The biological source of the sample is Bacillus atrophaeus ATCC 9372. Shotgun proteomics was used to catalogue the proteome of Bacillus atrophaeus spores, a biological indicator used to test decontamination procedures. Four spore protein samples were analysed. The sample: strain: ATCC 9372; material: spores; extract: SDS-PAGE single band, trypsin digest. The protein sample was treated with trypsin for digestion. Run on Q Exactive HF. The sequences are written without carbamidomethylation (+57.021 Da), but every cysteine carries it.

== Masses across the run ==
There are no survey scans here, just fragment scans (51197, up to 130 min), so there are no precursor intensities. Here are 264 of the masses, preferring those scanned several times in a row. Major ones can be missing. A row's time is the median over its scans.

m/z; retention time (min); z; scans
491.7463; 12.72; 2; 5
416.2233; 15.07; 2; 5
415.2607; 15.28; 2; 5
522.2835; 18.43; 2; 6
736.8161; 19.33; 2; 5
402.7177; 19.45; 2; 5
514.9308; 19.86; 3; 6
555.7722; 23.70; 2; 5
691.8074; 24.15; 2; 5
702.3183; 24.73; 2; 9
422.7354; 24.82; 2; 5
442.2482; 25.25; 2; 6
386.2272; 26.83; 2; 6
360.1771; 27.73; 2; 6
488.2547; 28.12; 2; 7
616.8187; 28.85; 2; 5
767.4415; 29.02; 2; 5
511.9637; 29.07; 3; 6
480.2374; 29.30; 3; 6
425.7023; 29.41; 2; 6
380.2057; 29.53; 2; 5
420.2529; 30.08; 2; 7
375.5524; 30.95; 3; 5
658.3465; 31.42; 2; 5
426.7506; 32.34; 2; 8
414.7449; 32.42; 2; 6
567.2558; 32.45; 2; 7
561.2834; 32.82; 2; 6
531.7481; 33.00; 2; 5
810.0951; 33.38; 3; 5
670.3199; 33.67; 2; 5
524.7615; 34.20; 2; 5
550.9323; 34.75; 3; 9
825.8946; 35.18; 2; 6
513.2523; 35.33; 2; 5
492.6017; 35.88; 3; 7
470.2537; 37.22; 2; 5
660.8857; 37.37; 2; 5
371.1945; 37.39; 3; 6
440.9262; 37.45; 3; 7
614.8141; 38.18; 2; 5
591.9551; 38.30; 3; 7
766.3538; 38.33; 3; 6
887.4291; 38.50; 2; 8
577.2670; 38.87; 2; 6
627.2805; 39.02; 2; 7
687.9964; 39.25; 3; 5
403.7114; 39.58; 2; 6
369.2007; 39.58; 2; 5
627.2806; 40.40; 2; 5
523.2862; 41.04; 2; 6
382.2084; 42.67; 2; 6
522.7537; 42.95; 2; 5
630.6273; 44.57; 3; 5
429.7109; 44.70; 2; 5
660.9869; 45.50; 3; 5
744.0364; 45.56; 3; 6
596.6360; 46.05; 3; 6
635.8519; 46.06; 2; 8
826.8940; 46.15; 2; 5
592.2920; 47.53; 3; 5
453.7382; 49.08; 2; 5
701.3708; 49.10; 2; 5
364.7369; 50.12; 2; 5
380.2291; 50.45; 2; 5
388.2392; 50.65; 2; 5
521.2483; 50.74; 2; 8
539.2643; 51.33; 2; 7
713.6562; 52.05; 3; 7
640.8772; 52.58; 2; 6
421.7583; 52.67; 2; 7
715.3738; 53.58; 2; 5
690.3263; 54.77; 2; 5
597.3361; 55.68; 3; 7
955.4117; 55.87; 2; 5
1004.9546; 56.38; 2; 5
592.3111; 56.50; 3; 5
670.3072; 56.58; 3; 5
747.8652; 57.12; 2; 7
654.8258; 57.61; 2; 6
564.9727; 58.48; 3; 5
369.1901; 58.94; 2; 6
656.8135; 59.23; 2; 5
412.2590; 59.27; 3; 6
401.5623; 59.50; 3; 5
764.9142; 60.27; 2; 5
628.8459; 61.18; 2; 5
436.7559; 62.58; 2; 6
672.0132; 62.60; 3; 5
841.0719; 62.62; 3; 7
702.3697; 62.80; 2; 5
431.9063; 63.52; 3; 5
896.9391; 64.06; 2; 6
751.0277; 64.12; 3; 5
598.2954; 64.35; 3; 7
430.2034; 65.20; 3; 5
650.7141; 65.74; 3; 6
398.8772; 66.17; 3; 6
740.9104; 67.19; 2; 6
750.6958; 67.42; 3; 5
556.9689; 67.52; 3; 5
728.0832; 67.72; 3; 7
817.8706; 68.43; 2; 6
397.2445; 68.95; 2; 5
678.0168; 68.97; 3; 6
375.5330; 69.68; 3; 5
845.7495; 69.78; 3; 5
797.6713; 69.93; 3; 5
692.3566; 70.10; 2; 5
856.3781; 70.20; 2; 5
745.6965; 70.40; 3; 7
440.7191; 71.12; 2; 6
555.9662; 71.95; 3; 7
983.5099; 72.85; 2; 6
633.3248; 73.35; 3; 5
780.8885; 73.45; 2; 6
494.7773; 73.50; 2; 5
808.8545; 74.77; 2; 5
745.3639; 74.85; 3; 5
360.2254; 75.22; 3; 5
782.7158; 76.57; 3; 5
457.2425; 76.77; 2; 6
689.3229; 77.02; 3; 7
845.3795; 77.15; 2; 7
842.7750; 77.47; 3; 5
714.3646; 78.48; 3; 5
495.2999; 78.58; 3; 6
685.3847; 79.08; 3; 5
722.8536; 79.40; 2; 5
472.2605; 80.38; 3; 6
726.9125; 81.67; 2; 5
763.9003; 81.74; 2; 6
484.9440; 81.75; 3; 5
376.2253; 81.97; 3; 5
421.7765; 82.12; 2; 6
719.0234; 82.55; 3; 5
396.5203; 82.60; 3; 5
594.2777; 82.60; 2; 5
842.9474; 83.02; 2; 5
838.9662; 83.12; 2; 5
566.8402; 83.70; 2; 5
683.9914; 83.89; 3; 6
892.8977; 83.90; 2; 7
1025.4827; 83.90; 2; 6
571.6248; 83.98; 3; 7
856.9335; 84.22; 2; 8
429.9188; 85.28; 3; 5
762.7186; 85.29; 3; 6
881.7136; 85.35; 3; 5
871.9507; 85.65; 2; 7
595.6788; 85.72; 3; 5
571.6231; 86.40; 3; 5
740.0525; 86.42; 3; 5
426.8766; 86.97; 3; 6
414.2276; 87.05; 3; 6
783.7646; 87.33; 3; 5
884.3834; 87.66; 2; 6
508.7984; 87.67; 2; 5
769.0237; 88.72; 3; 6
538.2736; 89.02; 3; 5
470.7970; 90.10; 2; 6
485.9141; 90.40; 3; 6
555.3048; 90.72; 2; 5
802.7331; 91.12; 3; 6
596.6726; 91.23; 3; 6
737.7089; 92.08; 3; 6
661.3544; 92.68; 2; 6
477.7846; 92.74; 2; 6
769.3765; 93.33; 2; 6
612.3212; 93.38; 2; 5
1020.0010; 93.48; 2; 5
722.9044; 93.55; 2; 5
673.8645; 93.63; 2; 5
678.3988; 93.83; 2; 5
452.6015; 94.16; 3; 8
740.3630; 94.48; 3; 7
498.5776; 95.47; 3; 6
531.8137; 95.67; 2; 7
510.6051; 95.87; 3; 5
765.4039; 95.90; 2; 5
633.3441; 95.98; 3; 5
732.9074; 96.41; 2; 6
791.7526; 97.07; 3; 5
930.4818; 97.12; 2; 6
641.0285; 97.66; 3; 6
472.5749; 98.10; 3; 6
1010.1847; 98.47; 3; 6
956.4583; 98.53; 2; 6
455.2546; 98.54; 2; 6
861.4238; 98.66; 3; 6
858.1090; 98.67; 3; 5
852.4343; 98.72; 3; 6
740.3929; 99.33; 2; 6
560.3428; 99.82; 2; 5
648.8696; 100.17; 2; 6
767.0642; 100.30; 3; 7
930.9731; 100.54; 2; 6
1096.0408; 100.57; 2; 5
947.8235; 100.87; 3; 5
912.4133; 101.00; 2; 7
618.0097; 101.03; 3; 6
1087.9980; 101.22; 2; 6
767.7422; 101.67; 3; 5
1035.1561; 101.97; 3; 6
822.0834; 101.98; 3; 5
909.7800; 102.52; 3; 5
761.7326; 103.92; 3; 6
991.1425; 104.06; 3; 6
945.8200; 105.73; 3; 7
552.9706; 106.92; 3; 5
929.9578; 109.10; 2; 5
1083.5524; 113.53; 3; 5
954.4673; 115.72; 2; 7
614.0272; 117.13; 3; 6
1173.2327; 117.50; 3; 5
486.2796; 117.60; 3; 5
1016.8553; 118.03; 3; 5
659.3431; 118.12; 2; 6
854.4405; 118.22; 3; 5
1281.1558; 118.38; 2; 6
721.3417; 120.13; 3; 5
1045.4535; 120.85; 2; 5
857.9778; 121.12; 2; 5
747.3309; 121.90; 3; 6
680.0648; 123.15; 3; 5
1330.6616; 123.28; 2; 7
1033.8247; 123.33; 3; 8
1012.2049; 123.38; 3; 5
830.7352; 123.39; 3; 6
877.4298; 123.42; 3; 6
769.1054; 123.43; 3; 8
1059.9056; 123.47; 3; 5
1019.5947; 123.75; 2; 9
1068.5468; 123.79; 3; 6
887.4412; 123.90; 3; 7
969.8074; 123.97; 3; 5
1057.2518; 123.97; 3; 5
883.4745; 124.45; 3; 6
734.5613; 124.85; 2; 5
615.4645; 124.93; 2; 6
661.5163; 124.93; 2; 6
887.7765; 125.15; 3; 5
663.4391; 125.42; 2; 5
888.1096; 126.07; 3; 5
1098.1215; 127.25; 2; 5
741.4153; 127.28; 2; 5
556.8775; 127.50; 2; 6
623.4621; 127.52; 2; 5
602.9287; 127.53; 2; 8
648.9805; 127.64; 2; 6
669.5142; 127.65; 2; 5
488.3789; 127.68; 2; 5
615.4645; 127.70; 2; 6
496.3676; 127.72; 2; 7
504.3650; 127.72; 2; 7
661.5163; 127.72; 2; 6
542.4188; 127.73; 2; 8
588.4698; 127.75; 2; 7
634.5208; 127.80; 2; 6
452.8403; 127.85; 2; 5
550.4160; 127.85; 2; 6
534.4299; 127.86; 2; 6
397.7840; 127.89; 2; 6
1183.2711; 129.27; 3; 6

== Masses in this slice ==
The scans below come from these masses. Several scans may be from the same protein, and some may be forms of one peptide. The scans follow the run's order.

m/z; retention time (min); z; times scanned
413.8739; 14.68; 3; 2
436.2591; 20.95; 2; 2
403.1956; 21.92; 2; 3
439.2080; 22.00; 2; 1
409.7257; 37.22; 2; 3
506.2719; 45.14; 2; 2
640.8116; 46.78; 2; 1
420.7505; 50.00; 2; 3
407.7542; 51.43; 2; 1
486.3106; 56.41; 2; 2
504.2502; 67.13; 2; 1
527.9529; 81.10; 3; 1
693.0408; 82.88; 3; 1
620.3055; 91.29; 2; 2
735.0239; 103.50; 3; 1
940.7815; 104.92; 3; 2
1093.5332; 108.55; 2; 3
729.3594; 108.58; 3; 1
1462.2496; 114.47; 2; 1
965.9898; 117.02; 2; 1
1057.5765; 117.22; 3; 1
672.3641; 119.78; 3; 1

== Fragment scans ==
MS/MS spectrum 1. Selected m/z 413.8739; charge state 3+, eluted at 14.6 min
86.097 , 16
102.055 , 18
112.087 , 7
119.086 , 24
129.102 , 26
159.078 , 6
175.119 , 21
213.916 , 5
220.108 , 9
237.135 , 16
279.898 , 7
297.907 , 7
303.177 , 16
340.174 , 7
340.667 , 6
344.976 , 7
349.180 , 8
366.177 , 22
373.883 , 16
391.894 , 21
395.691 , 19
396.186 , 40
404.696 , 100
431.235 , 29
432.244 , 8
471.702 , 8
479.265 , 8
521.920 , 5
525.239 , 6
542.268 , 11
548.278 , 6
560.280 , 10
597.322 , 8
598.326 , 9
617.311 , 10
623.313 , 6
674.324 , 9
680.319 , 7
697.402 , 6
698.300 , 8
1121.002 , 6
Annotated peaks: 175.119 y(1), 303.177 y(2), 431.235 y(3), 560.280 y(4), 617.311 y(5), 674.324 y(6), 237.135 b(2), 366.177 b(3), 479.265 b(4), 623.313 b(6), 340.667 b(7)²⁺, 542.268 y(4)-H2O, 548.278 b(5)-H2O, 396.186 b(8)-H2O²⁺, 86.097 immonium L/I, 102.055 immonium E, 112.087 immonium R-NH3
ID: VHELSGGEQQR
Chance of being right: 99%

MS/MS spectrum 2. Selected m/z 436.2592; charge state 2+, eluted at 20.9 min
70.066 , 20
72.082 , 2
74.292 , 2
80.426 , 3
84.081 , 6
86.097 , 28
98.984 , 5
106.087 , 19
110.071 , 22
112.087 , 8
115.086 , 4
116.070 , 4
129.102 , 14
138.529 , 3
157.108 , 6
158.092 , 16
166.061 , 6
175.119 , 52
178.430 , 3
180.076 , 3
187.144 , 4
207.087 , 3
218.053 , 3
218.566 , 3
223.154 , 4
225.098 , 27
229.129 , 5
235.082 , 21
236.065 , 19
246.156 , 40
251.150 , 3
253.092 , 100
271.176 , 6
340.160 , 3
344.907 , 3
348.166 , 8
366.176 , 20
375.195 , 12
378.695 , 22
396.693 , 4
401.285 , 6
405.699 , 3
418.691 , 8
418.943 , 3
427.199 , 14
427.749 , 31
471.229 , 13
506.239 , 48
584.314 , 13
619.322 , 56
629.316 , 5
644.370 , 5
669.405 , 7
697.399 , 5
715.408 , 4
Annotated peaks: 175.119 y(1), 401.285 y(3), 644.370 y(5), 715.408 y(6), 471.229 b(4), 584.314 b(5), 697.399 b(6), 157.108 y(1)-H2O, 158.092 y(1)-NH3, 271.176 y(2)-NH3, 669.405 a(6), 427.749 parent-NH3²⁺, 86.097 immonium L/I, 112.087 immonium R-NH3
ID: RANELLR
Chance of being right: 99%
Looks chimeric with: DHLMEAR/2 at m/z 436.21, with 246.156 y(2), 253.092 b(2), 366.176 b(3), 375.195 y(3), 506.239 y(4), 619.322 y(5)

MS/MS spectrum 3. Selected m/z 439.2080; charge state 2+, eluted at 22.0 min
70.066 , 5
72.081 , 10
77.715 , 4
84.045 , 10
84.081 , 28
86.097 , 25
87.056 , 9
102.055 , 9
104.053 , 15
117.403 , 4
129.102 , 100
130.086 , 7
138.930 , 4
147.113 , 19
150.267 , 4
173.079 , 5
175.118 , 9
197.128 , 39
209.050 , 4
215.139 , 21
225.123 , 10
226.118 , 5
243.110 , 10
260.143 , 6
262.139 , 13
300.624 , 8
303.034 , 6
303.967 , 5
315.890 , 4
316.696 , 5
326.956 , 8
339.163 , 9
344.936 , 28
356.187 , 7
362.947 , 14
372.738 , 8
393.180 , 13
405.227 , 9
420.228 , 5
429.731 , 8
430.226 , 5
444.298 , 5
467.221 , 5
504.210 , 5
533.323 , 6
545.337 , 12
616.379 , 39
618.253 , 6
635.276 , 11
Annotated peaks: 147.113 y(1), 262.139 y(2), 393.180 y(3), 635.276 y(5), 129.102 y(1)-H2O, 130.086 y(1)-NH3, 504.210 y(4)-NH3, 618.253 y(5)-NH3, 225.123 b(2)-H2O, 339.163 b(3)-H2O, 467.221 b(4)-H2O, 102.055 a(1), 215.139 a(2), 84.045 immonium E-H2O, 84.081 immonium K-NH3, 86.097 immonium L/I, 87.056 immonium N, 104.053 immonium M
ID: ELNQMDK
Chance of being right: 98%

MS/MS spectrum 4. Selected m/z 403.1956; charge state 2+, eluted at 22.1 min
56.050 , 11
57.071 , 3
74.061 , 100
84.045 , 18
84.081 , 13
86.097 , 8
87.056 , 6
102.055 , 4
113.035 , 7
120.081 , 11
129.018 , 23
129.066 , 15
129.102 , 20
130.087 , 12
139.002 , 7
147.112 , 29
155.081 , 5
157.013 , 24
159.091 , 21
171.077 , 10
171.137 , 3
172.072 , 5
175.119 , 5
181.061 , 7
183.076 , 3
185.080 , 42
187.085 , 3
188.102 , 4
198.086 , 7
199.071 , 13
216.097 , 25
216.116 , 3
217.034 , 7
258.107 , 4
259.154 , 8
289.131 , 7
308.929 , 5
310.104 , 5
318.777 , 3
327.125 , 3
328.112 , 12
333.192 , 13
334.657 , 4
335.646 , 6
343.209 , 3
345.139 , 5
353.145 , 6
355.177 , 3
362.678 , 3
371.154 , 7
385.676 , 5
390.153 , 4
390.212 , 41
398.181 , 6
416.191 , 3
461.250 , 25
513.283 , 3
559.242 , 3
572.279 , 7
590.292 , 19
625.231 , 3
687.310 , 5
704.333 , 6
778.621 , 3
Annotated peaks: 147.112 y(1), 333.192 y(2), 390.212 y(3), 461.250 y(4), 590.292 y(5), 704.333 y(6), 216.097 b(2), 345.139 b(3), 129.102 y(1)-H2O, 130.087 y(1)-NH3, 572.279 y(5)-H2O, 687.310 y(6)-NH3, 198.086 b(2)-H2O, 199.071 b(2)-NH3, 327.125 b(3)-H2O, 328.112 b(3)-NH3, 74.061 a(1), 188.102 a(2), 129.066 int(AG), 258.107 int(EAG), 84.045 immonium E-H2O, 84.081 immonium K-NH3, 87.056 immonium N, 102.055 immonium E, 159.091 immonium W
ID: TNEAGWK
Chance of being right: 99%

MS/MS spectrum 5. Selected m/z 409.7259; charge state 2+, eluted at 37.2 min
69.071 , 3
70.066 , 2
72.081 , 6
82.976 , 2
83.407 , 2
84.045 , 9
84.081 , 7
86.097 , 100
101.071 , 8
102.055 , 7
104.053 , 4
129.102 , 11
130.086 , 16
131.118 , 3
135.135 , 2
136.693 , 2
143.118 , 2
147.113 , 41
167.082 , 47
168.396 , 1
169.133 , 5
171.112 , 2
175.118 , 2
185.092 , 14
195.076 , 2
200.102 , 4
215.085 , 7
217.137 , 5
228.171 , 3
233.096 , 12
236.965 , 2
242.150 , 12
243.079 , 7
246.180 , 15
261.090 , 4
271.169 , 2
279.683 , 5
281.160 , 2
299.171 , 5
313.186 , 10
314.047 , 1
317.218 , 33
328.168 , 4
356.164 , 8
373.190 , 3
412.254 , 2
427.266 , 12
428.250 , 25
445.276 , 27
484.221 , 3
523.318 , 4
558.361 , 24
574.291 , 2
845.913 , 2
Annotated peaks: 147.113 y(1), 246.180 y(2), 317.218 y(3), 445.276 y(4), 558.361 y(5), 279.683 y(5)²⁺, 261.090 b(2), 129.102 y(1)-H2O, 130.086 y(1)-NH3, 228.171 y(2)-H2O, 427.266 y(4)-H2O, 428.250 y(4)-NH3, 271.169 y(5)-NH3²⁺, 243.079 b(2)-H2O, 356.164 b(3)-H2O, 484.221 b(4)-H2O, 102.055 a(1), 233.096 a(2), 143.118 int(AV-CO), 171.112 int(AV), 200.102 int(QA), 242.150 int(IQ), 299.171 int(QAV), 313.186 int(IQA), 373.190 int(MIQ), 412.254 int(IQAV), 72.081 immonium V, 84.045 immonium E-H2O, 84.081 immonium K-NH3, 86.097 immonium L/I, 101.071 immonium Q, 104.053 immonium M
ID: EMIQAVK
Chance of being right: 99%

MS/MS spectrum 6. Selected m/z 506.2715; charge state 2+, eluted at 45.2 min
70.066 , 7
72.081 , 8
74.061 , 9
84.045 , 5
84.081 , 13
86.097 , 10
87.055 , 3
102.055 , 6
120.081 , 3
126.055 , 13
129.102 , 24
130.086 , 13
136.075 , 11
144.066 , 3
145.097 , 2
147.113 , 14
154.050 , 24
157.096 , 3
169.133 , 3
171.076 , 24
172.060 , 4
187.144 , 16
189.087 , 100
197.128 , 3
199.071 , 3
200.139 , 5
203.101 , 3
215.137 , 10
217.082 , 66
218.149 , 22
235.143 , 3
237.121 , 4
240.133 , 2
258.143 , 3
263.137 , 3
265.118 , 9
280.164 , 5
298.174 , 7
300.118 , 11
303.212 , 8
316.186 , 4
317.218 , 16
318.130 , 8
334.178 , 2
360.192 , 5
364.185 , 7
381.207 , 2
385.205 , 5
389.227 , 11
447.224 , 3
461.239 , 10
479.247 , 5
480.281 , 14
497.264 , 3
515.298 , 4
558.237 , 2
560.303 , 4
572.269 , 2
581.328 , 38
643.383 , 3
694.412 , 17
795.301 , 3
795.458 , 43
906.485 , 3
Annotated peaks: 147.113 y(1), 218.149 y(2), 317.218 y(3), 480.281 y(4), 581.328 y(5), 694.412 y(6), 795.458 y(7), 217.082 b(2), 318.130 b(3), 129.102 y(1)-H2O, 130.086 y(1)-NH3, 200.139 y(2)-H2O, 389.227 y(7)-H2O²⁺, 906.485 y(8)-H2O, 199.071 b(2)-H2O, 300.118 b(3)-H2O, 189.087 a(2), 497.264 parent-H2O²⁺, 187.144 int(TL-CO), 197.128 int(TL-H2O), 215.137 int(TL), 235.143 int(YV-CO), 237.121 int(TY-CO), 263.137 int(YV), 265.118 int(TY), 298.174 int(TLT-H2O), 316.186 int(TLT), 334.178 int(YVA), 364.185 int(TYV), 479.247 int(TLTY), 72.081 immonium V, 74.061 immonium T, 84.045 immonium E-H2O, 84.081 immonium K-NH3, 86.097 immonium L/I, 102.055 immonium E, 136.075 immonium Y
ID: SETLTYVAK
Chance of being right: 99%

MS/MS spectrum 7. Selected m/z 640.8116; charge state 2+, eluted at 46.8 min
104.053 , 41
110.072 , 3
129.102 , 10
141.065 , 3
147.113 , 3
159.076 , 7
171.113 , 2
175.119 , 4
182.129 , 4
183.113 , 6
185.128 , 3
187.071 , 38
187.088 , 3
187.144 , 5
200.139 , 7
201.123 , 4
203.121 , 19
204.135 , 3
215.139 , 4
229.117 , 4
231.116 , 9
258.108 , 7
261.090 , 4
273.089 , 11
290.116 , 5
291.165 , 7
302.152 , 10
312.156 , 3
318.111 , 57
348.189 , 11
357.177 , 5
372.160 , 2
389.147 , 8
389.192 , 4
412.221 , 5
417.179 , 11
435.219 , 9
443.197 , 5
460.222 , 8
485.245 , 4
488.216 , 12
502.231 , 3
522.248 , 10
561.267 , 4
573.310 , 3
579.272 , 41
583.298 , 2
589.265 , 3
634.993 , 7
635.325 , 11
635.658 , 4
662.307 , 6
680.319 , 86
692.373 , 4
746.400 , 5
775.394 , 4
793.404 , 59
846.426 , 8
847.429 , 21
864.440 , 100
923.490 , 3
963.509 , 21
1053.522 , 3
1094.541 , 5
Annotated peaks: 147.113 y(1), 204.135 y(2), 291.165 y(3), 348.189 y(4), 435.219 y(5), 522.248 y(6), 579.272 y(7), 680.319 y(8), 793.404 y(9), 864.440 y(10), 963.509 y(11), 1094.541 y(12), 187.071 b(2), 318.111 b(3), 417.179 b(4), 488.216 b(5), 129.102 y(1)-H2O, 561.267 y(7)-H2O, 662.307 y(8)-H2O, 775.394 y(9)-H2O, 846.426 y(10)-H2O, 159.076 a(2), 290.116 a(3), 460.222 a(5), 171.113 int(VA), 185.128 int(AI), 187.144 int(IT-CO), 203.121 int(MV-CO), 215.139 int(IT), 231.116 int(MV), 261.090 int(EM), 302.152 int(MVA), 104.053 immonium M
ID: GEMVAITGSSGSGK
Chance of being right: 99%

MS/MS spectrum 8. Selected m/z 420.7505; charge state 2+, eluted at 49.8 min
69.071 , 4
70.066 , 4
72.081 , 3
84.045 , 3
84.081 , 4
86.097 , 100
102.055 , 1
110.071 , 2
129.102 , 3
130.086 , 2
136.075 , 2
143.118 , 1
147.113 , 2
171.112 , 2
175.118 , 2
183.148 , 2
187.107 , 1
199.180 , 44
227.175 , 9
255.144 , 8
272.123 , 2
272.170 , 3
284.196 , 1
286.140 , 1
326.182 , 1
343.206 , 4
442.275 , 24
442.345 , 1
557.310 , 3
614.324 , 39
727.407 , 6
Annotated peaks: 175.118 y(1), 272.170 y(2), 343.206 y(3), 442.275 y(4), 614.324 y(6), 727.407 y(7), 227.175 b(2), 284.196 b(3), 255.144 y(2)-NH3, 326.182 y(3)-NH3, 199.180 a(2), 143.118 int(LG-CO), 171.112 int(LG), 272.123 int(GDV), 286.140 int(LGD), 70.066 immonium P, 72.081 immonium V, 86.097 immonium L/I
ID: ILGDVAPR
Chance of being right: 99%

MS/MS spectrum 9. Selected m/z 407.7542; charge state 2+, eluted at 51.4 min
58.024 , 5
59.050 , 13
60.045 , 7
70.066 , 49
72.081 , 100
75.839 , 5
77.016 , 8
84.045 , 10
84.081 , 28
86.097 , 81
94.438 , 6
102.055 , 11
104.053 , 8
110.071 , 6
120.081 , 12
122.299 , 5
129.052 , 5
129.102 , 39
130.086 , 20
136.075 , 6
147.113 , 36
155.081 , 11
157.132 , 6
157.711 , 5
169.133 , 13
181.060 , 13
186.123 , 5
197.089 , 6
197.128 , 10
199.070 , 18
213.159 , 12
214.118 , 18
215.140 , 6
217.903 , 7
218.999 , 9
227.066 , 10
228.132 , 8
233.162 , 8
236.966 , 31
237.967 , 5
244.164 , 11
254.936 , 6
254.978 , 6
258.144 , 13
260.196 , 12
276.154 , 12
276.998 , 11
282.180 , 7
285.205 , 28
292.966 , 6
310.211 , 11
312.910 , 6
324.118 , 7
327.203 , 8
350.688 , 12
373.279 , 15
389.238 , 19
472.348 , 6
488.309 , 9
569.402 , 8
Annotated peaks: 147.113 y(1), 276.154 y(2), 389.238 y(3), 488.309 y(4), 214.118 b(2), 327.203 b(3), 129.102 y(1)-H2O, 130.086 y(1)-NH3, 258.144 y(2)-H2O, 197.089 b(2)-NH3, 186.123 a(2), 72.081 immonium V, 84.045 immonium E-H2O, 84.081 immonium K-NH3, 86.097 immonium L/I, 102.055 immonium E
ID: VNIVIEK
Chance of being right: 98%

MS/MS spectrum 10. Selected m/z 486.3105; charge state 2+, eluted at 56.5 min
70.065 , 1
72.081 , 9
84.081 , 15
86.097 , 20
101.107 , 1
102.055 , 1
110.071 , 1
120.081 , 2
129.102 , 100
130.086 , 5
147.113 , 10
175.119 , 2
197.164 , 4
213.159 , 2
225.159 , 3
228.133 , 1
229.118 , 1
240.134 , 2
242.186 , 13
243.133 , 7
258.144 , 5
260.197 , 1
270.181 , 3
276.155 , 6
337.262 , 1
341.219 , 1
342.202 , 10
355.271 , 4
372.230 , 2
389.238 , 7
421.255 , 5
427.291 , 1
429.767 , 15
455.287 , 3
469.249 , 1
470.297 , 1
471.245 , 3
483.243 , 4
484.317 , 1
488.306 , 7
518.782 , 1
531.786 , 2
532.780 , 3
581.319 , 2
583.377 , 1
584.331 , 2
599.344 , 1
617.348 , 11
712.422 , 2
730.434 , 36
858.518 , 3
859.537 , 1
Annotated peaks: 147.113 y(1), 276.155 y(2), 389.238 y(3), 488.306 y(4), 617.348 y(5), 730.434 y(6), 429.767 y(7)²⁺, 242.186 b(2), 355.271 b(3), 484.317 b(4), 583.377 b(5), 129.102 y(1)-H2O, 130.086 y(1)-NH3, 258.144 y(2)-H2O, 470.297 y(4)-H2O, 599.344 y(5)-H2O, 712.422 y(6)-H2O, 421.255 y(7)-NH3²⁺, 225.159 b(2)-NH3, 337.262 b(3)-H2O, 213.159 int(VL), 229.118 int(EV), 243.133 int(IE), 342.202 int(IEV), 455.287 int(IEVL), 471.245 int(EVLE), 72.081 immonium V, 84.081 immonium K-NH3, 86.097 immonium L/I, 101.107 immonium K, 102.055 immonium E
ID: LKIEVLEK
Chance of being right: 99%

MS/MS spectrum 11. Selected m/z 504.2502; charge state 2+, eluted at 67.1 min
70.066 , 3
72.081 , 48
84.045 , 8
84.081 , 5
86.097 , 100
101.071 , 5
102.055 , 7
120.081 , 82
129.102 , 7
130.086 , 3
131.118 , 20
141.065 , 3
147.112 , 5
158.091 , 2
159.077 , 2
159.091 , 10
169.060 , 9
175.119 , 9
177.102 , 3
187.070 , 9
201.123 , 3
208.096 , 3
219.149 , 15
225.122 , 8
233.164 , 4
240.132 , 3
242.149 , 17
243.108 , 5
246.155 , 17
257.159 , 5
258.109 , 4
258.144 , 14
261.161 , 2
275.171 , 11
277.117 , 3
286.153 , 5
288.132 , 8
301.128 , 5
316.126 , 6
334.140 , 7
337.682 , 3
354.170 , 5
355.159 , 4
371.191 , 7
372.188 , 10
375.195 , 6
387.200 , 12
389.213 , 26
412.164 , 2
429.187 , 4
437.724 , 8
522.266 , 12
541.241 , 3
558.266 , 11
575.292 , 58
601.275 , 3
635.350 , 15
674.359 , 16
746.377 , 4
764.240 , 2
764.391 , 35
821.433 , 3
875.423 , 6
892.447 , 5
Annotated peaks: 147.112 y(1), 275.171 y(2), 389.213 y(3), 575.292 y(4), 674.359 y(5), 337.682 y(5)²⁺, 821.433 y(6), 187.070 b(2), 334.140 b(3), 129.102 y(1)-H2O, 130.086 y(1)-NH3, 257.159 y(2)-H2O, 258.144 y(2)-NH3, 372.188 y(3)-NH3, 558.266 y(4)-NH3, 169.060 b(2)-H2O, 316.126 b(3)-H2O, 601.275 b(5)-H2O, 102.055 a(1), 159.077 a(2), 243.108 int(NQ), 286.153 int(VW), 301.128 int(WN), 429.187 int(WNQ), 72.081 immonium V, 84.045 immonium E-H2O, 84.081 immonium K-NH3, 101.071 immonium Q, 120.081 immonium F, 159.091 immonium W
ID: EGFVWNQK
Chance of being right: 99%
Looks chimeric with: IQELFEAR/2 at m/z 503.27, with 175.119 y(1), 242.149 b(2), 246.155 y(2), 371.191 b(3), 375.195 y(3), 522.266 y(4), 635.350 y(5), 764.391 y(6), 892.447 y(7)

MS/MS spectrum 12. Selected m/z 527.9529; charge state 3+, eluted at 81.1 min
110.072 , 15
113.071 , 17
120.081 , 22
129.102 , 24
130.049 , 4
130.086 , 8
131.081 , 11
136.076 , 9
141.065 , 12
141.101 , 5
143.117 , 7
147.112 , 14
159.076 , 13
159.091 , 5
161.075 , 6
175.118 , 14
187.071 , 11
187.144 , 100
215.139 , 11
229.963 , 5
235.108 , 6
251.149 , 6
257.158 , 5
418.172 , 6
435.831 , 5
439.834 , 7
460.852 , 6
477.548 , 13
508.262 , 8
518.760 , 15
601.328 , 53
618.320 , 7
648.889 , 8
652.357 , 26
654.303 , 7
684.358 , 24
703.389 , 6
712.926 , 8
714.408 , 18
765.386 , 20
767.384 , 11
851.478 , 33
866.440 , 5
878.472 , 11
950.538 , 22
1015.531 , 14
Annotated peaks: 175.118 y(1), 601.328 y(5), 714.408 y(6), 851.478 y(7), 950.538 y(8), 684.358 y(12)²⁺, 215.139 b(2), 652.357 y(12)-CH4SO²⁺, 187.144 a(2), 251.149 int(HL), 418.172 int(GM(ox)NV), 110.072 immonium H
ID: TLGM(ox)NVVHLPELSR
Chance of being right: 90%

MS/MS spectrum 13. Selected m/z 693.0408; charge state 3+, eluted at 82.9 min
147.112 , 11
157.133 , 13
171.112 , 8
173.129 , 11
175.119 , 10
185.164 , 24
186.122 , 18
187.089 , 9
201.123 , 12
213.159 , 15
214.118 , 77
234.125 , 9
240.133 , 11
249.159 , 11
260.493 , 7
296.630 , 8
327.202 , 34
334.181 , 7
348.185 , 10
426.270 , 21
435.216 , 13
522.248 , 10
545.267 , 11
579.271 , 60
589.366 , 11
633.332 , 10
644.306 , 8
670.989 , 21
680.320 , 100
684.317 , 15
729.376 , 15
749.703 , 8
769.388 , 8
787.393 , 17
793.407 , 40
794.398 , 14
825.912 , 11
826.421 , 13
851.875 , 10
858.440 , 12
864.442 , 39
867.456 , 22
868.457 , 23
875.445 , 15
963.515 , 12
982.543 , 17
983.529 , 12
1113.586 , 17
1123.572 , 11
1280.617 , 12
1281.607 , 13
Annotated peaks: 147.112 y(1), 348.185 y(4), 435.216 y(5), 522.248 y(6), 579.271 y(7), 680.320 y(8), 793.407 y(9), 864.442 y(10), 963.515 y(11), 1280.617 y(14), 769.388 y(16)²⁺, 825.912 y(17)²⁺, 875.445 y(18)²⁺, 214.118 b(2), 327.202 b(3), 426.270 b(4), 982.543 b(9), 1113.586 b(10), 186.122 a(2), 171.112 int(VA), 185.164 int(IV-CO), 213.159 int(IV), 826.421 y(17)²⁺ isotope
ID: VNIVIEKGEMVAITGSSGSGK picked at isotope +1
Chance of being right: 99%

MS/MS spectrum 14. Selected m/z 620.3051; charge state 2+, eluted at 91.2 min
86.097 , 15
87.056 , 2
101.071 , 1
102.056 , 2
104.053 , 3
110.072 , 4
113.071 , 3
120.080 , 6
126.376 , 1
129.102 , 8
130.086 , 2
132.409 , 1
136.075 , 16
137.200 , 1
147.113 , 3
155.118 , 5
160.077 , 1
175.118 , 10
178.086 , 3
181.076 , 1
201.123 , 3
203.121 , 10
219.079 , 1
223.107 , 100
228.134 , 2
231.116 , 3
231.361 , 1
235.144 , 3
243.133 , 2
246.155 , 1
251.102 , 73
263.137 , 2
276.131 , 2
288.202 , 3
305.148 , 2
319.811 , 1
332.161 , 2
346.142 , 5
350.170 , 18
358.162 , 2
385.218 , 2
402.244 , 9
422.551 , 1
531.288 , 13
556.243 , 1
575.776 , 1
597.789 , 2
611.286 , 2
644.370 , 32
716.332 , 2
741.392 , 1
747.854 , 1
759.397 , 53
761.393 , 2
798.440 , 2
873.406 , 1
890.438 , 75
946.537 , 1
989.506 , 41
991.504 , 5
Annotated peaks: 175.118 y(1), 288.202 y(2), 402.244 y(3), 531.288 y(4), 644.370 y(5), 759.397 y(6), 890.438 y(7), 989.506 y(8), 251.102 b(2), 350.170 b(3), 385.218 y(3)-NH3, 741.392 y(6)-H2O, 873.406 y(7)-NH3, 332.161 b(3)-H2O, 223.107 a(2), 203.121 int(VM-CO), 228.134 int(NI), 231.116 int(VM), 235.144 int(YV-CO), 243.133 int(LE), 263.137 int(YV), 346.142 int(VMD), 358.162 int(DLE), 86.097 immonium L/I, 87.056 immonium N, 102.056 immonium E, 104.053 immonium M, 136.075 immonium Y
ID: SYVMDLENIR
Chance of being right: 99%

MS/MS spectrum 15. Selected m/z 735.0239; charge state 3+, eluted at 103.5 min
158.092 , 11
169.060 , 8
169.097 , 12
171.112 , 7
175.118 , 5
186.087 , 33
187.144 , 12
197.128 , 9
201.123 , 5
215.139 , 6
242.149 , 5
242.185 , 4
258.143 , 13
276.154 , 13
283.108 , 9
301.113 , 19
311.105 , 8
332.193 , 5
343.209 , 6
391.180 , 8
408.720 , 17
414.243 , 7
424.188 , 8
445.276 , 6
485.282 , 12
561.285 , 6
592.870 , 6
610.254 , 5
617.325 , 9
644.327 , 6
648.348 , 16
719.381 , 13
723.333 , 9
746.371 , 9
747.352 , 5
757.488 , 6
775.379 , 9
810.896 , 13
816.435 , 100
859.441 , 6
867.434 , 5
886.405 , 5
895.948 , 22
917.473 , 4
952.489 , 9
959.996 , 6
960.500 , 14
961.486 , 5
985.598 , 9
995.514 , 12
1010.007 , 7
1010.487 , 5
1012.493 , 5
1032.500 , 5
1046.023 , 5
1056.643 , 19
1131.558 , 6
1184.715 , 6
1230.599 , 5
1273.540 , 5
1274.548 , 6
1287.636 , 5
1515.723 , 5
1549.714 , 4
Annotated peaks: 175.118 y(1), 343.209 y(3), 414.243 y(4), 485.282 y(5), 648.348 y(6), 719.381 y(7), 816.435 y(8), 408.720 y(8)²⁺, 311.105 b(2), 424.188 b(3), 610.254 b(5), 723.333 b(6), 886.405 b(7), 1273.540 b(11), 158.092 y(1)-NH3, 283.108 a(2), 1274.548 b(11) isotope
ID: M(ox)YLGEIYGTDNIPAYAAPAR picked at isotope +1
Chance of being right: 99%

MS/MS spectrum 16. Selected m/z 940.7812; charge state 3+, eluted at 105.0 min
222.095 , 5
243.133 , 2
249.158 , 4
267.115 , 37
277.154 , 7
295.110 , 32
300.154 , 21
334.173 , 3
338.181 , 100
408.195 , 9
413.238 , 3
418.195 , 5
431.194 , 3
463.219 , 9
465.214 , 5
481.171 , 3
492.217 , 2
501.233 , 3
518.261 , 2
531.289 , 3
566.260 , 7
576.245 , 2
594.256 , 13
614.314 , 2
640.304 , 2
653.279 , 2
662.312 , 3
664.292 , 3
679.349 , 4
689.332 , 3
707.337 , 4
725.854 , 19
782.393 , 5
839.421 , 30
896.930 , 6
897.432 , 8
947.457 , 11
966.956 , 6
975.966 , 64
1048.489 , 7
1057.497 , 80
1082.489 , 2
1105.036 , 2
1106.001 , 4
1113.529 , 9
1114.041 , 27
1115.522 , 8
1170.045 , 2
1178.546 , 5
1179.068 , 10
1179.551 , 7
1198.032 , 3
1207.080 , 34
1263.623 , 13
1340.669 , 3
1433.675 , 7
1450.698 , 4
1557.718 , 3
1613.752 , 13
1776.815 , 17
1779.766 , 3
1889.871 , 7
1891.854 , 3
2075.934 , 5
Annotated peaks: 338.181 y(2), 653.279 y(5), 1450.698 y(13), 725.854 y(13)²⁺, 782.393 y(14)²⁺, 839.421 y(15)²⁺, 896.930 y(16)²⁺, 947.457 y(17)²⁺, 975.966 y(18)²⁺, 1057.497 y(19)²⁺, 1114.041 y(20)²⁺, 1178.546 y(21)²⁺, 1207.080 y(22)²⁺, 1263.623 y(23)²⁺, 295.110 b(2), 408.195 b(3), 465.214 b(4), 594.256 b(5), 707.337 b(6), 1433.675 y(13)-NH3, 966.956 y(18)-H2O²⁺, 1048.489 y(19)-H2O²⁺, 1105.036 y(20)-H2O²⁺, 1170.045 y(21)-NH3²⁺, 576.245 b(5)-H2O, 689.332 b(6)-H2O, 267.115 a(2), 566.260 a(5), 679.349 a(6), 243.133 int(EI), 249.158 int(YL-CO), 277.154 int(YL), 300.154 int(LGE), 334.173 int(YLG), 413.238 int(LGEI), 463.219 int(YLGE), 640.304 int(PARAED), 897.432 y(16)²⁺ isotope
ID: MYLGEIYGTDNIPAYAAPARAEDYR
Chance of being right: 99%

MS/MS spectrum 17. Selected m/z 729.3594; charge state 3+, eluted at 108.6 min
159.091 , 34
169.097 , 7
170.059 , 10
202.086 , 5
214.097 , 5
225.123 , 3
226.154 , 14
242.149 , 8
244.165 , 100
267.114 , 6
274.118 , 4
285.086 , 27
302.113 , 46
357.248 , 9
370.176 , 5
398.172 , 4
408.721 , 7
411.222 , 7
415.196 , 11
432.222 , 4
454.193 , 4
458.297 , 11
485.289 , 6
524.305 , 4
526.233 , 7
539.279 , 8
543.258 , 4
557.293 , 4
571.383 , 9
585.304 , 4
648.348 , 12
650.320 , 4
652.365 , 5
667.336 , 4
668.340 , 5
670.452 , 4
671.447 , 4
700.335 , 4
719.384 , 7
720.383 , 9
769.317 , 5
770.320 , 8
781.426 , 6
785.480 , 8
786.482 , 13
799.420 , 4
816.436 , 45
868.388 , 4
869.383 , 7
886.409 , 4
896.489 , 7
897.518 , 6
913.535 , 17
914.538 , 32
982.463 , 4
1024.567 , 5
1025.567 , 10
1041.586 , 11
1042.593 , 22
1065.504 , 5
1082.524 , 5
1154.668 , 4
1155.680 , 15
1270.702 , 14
Annotated peaks: 485.289 y(5), 648.348 y(6), 719.384 y(7), 816.436 y(8), 408.721 y(8)²⁺, 650.320 y(13)-NH3²⁺, 267.114 a(2)
ID: MYLGEIYGTDNIPAYAAPAR
Chance of being right: 60%
Looks chimeric with: WDLQQDVITIPK/2 at m/z 728.40, with 244.165 y(2), 302.113 b(2), 357.248 y(3), 415.196 b(3), 458.297 y(4), 543.258 b(4), 571.383 y(5), 670.452 y(6), 785.480 y(7), 913.535 y(8)

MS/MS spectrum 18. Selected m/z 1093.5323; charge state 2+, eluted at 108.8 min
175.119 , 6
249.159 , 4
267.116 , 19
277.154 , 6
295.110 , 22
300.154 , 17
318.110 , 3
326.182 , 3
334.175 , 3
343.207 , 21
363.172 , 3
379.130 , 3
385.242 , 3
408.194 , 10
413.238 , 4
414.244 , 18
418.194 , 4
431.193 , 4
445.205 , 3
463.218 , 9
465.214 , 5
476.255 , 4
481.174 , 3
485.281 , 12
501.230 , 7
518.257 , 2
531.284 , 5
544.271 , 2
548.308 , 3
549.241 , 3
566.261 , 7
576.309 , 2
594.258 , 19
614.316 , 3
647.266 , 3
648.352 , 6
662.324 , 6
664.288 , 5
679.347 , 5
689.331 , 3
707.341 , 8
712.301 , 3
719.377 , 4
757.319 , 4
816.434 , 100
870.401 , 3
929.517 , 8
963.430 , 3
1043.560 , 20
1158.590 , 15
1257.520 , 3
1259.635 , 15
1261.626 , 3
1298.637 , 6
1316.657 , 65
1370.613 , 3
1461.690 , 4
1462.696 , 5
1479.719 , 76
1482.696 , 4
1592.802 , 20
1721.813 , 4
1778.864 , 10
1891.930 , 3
Against scan 16, this peptide measures about 634.27 Da lighter. The peaks in common include scan 16's b(2), b(3), b(4), b(5) and b(6). Moved by the same mass: that scan's y(13) to 816.434 (y(8) here).
Annotated peaks: 175.119 y(1), 343.207 y(3), 414.244 y(4), 485.281 y(5), 719.377 y(7), 816.434 y(8), 929.517 y(9), 1043.560 y(10), 1158.590 y(11), 1259.635 y(12), 1316.657 y(13), 1479.719 y(14), 1592.802 y(15), 1778.864 y(17), 295.110 b(2), 408.194 b(3), 465.214 b(4), 594.258 b(5), 707.341 b(6), 870.401 b(7), 326.182 y(3)-NH3, 1298.637 y(13)-H2O, 1462.696 y(14)-NH3, 689.331 b(6)-H2O, 267.116 a(2), 566.261 a(5), 679.347 a(6), 249.159 int(YL-CO), 277.154 int(YL), 300.154 int(LGE), 334.175 int(YLG), 413.238 int(LGEI), 463.218 int(YLGE)
ID: MYLGEIYGTDNIPAYAAPAR
Chance of being right: 99%

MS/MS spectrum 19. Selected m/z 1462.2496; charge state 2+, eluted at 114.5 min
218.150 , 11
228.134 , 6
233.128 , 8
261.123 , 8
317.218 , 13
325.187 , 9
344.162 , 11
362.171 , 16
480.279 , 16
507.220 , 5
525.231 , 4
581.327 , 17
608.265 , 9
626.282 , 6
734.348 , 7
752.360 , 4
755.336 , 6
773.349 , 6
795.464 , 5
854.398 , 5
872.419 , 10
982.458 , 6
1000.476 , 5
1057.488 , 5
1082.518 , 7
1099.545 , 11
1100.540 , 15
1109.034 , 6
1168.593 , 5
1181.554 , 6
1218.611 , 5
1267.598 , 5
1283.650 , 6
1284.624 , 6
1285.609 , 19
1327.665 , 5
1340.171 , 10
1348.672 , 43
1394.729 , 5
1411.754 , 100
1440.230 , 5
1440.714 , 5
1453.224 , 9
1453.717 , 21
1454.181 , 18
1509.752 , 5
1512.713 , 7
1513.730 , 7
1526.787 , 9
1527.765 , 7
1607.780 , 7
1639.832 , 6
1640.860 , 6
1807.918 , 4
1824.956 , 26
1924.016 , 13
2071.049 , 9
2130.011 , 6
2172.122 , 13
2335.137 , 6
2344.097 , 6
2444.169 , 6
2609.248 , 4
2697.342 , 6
Relative to scan 6, this peptide measures about 1911.96 Da heavier. Recurring here: that scan's y(2), y(3), y(4), y(5) and y(7).
Annotated peaks: 218.150 y(2), 317.218 y(3), 480.279 y(4), 581.327 y(5), 795.464 y(7), 1411.754 y(12), 1526.787 y(13), 1824.956 y(16), 1924.016 y(17), 2172.122 y(19), 1218.611 y(21)²⁺, 1348.672 y(23)²⁺, 228.134 b(2), 325.187 b(3), 752.360 b(6), 1000.476 b(8), 1099.545 b(9), 1284.624 b(11), 1394.729 y(12)-NH3, 1509.752 y(13)-NH3, 1807.918 y(16)-NH3, 1340.171 y(23)-NH3²⁺, 734.348 b(6)-H2O, 982.458 b(8)-H2O, 1082.518 b(9)-NH3, 1267.598 b(11)-NH3, 1453.224 parent-H2O²⁺, 1453.717 parent-NH3²⁺, 233.128 int(PY-CO), 261.123 int(PY), 344.162 int(PYT-H2O), 362.171 int(PYT), 525.231 int(PYTY), 626.282 int(PYTYT), 773.349 int(PYTYTF), 1100.540 b(9) isotope
ID: NLPYTYTFVGQLDPFRSETLTYVAK
Chance of being right: 99%

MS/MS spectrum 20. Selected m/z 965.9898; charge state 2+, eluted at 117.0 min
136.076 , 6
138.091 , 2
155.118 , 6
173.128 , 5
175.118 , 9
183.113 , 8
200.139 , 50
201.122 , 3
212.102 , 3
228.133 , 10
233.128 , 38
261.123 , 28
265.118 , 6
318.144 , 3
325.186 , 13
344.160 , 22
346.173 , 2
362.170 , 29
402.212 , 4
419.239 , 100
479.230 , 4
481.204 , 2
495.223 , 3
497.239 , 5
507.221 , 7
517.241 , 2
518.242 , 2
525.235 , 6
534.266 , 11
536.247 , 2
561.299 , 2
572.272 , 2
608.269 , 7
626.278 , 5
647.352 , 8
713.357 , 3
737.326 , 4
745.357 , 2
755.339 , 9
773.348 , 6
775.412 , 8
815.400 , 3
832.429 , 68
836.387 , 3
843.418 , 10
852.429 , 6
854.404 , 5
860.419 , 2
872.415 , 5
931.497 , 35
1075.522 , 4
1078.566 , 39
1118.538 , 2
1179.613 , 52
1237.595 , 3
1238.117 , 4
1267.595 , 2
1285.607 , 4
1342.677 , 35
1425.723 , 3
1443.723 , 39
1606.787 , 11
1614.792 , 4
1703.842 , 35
Against scan 19, this peptide measures about 992.52 Da lighter. Shared peaks include scan 19's b(2) and b(3). Moved by the same mass: scan 19's y(12) to 419.239 (y(3) here), y(13) to 534.266 (y(4) here), y(16) to 832.429 (y(7) here), y(17) to 931.497 (y(8) here), y(19) to 1179.613 (y(10) here).
Annotated peaks: 175.118 y(1), 419.239 y(3), 534.266 y(4), 647.352 y(5), 775.412 y(6), 832.429 y(7), 931.497 y(8), 1078.566 y(9), 1179.613 y(10), 1342.677 y(11), 1443.723 y(12), 1606.787 y(13), 1703.842 y(14), 852.429 y(14)²⁺, 228.133 b(2), 325.186 b(3), 402.212 y(3)-NH3, 517.241 y(4)-NH3, 815.400 y(7)-NH3, 1425.723 y(12)-H2O, 713.357 y(12)-H2O²⁺, 843.418 y(14)-H2O²⁺, 572.272 b(5)-NH3, 836.387 b(7)-NH3, 1267.595 b(11)-NH3, 200.139 a(2), 233.128 int(PY-CO), 261.123 int(PY), 265.118 int(YT), 344.160 int(PYT-H2O), 362.170 int(PYT), 525.235 int(PYTY), 626.278 int(PYTYT), 773.348 int(PYTYTF), 136.076 immonium Y
ID: NLPYTYTFVGQLDPFR
Chance of being right: 99%

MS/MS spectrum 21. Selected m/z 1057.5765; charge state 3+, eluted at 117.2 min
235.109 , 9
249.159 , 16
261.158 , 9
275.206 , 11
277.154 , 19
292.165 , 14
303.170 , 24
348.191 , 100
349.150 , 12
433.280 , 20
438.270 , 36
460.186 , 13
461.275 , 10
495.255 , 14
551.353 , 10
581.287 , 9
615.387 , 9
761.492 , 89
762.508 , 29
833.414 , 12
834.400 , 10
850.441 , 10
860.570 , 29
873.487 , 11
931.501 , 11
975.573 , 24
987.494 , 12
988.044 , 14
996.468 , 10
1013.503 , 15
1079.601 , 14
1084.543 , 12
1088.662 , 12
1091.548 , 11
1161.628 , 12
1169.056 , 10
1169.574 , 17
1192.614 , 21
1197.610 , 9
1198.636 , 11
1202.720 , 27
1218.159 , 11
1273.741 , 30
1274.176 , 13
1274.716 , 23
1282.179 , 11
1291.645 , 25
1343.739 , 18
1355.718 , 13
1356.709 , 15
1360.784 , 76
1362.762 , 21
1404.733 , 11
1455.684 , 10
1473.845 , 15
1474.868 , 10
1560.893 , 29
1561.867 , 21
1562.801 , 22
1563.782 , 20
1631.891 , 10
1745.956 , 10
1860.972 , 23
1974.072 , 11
Annotated peaks: 275.206 y(2), 438.270 y(3), 551.353 y(4), 761.492 y(6), 860.570 y(7), 975.573 y(8), 1088.662 y(9), 1202.720 y(10), 1273.741 y(11), 1360.784 y(12), 1473.845 y(13), 1560.893 y(14), 1745.956 y(16), 873.487 y(16)²⁺, 1860.972 y(17), 1974.072 y(18), 1079.601 y(20)²⁺, 1218.159 y(22)²⁺, 1282.179 y(23)²⁺, 1355.718 y(24)²⁺, 348.191 b(3), 461.275 b(4), 850.441 b(7), 1013.503 b(8), 1084.543 b(9), 1197.610 b(10), 1343.739 y(12)-NH3, 833.414 b(7)-NH3, 996.468 b(8)-NH3, 433.280 a(4), 235.109 int(AY), 249.159 int(YL-CO), 261.158 int(LF), 277.154 int(YL), 292.165 int(YK), 349.150 int(NYA), 495.255 int(AYLF), 615.387 int(PLIYK)
ID: IAYLFQNYALIDNASISANLDVPLIYKK
Chance of being right: 99%

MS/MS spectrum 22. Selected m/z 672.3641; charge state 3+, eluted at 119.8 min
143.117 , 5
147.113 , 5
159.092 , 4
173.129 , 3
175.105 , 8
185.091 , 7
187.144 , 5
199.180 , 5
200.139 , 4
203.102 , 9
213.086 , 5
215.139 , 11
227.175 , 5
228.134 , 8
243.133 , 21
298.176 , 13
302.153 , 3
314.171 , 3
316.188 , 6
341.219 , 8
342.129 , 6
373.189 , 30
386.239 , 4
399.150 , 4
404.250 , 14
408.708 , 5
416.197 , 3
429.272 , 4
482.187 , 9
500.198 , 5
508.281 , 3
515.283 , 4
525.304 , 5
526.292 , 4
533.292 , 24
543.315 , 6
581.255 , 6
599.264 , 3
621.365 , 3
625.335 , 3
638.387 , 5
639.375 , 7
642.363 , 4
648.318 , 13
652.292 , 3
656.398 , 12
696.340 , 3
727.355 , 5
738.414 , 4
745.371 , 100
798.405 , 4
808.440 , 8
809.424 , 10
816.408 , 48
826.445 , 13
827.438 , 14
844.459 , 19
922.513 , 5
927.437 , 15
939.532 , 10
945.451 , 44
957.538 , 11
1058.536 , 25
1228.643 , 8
Annotated peaks: 147.113 y(1), 404.250 y(4), 533.292 y(5), 648.318 y(6), 745.371 y(7), 373.189 y(7)²⁺, 816.408 y(8), 408.708 y(8)²⁺, 945.451 y(9), 1058.536 y(10), 1228.643 y(12), 203.102 b(2), 316.188 b(3), 429.272 b(4), 543.315 b(5), 656.398 b(6), 844.459 b(8), 957.538 b(9), 386.239 y(4)-H2O, 515.283 y(5)-H2O, 727.355 y(7)-H2O, 798.405 y(8)-H2O, 927.437 y(9)-H2O, 185.091 b(2)-H2O, 298.176 b(3)-H2O, 525.304 b(5)-H2O, 526.292 b(5)-NH3, 638.387 b(6)-H2O, 639.375 b(6)-NH3, 826.445 b(8)-H2O, 827.438 b(8)-NH3, 939.532 b(9)-H2O, 175.105 a(2), 187.144 int(TI-CO), 199.180 int(IL-CO), 200.139 int(LN-CO), 213.086 int(PD), 215.139 int(TI), 227.175 int(IL), 228.134 int(LN), 243.133 int(LE), 302.153 int(IMG), 314.171 int(LEA), 341.219 int(ILN), 342.129 int(PDE), 399.150 int(PDEG), 416.197 int(NIMG), 500.198 int(PDEGT), 599.264 int(PDEGTV)
ID: TTILNIMGILEAPDEGTVK
Chance of being right: 99%

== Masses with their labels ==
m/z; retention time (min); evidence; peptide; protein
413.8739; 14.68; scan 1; VHELSGGEQQR; ABC transporter domain-containing protein (A0ABM5M4A2)
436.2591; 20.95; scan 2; RANELLR; ABC transporter domain-containing protein (A0ABM5M4A2)
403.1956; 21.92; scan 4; TNEAGWK; Carboxylesterase (A0ABN3ZDQ0)
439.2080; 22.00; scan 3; ELNQMDK; ABC transporter domain-containing protein (A0ABM5M4A2)
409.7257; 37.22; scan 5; EMIQAVK; Carboxylesterase (A0ABN3ZDQ0)
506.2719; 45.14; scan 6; SETLTYVAK; Carboxylesterase (A0ABN3ZDQ0)
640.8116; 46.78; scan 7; GEMVAITGSSGSGK; ABC transporter domain-containing protein (A0ABM5M4A2)
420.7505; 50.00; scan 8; ILGDVAPR; ABC transporter domain-containing protein (A0ABM5M4A2)
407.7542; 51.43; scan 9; VNIVIEK; ABC transporter domain-containing protein (A0ABM5M4A2)
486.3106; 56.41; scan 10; LKIEVLEK; ABC transporter domain-containing protein (A0ABM5M4A2)
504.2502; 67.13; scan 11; EGFVWNQK; Carboxylesterase (A0ABN3ZDQ0)
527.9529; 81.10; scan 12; TLGM(ox)NVVHLPELSR; Carbon starvation protein CstA (A0ABM5LZZ6)
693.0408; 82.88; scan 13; VNIVIEKGEMVAITGSSGSGK picked at isotope +1; ABC transporter domain-containing protein (A0ABM5M4A2)
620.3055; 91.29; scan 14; SYVMDLENIR; ABC transporter domain-containing protein (A0ABM5M4A2)
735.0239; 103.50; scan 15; M(ox)YLGEIYGTDNIPAYAAPAR picked at isotope +1; Carboxylesterase (A0ABN3ZDQ0)
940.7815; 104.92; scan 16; MYLGEIYGTDNIPAYAAPARAEDYR; Carboxylesterase (A0ABN3ZDQ0)
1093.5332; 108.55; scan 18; MYLGEIYGTDNIPAYAAPAR; Carboxylesterase (A0ABN3ZDQ0)
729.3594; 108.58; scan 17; MYLGEIYGTDNIPAYAAPAR (uncertain); Carboxylesterase (A0ABN3ZDQ0), if the peptide is right
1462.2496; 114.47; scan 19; NLPYTYTFVGQLDPFRSETLTYVAK; Carboxylesterase (A0ABN3ZDQ0)
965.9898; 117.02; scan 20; NLPYTYTFVGQLDPFR; Carboxylesterase (A0ABN3ZDQ0)
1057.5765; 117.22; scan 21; IAYLFQNYALIDNASISANLDVPLIYKK; ABC transporter domain-containing protein (A0ABM5M4A2)
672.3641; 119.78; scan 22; TTILNIMGILEAPDEGTVK; ABC transporter domain-containing protein (A0ABM5M4A2)

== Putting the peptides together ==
- Scans 1, 2, 3, 7, 8, 9, 10, 13, 14, 21 and 22: 11 peptides of ABC transporter domain-containing protein (BATR1942_20275, A0ABM5M4A2). These scans cover residues 2-11, 23-70, 75-81, 84-111, 120-127, 139-149 and 186-192 of its 214 residues.
- Scans 4, 5, 6, 11, 15, 16, 18, 19 and 20: 8 peptides of Carboxylesterase (BATR1942_06670, A0ABN3ZDQ0). These scans cover residues 201-265 and 301-307 of its 318 residues. Scan 17 may belong here too.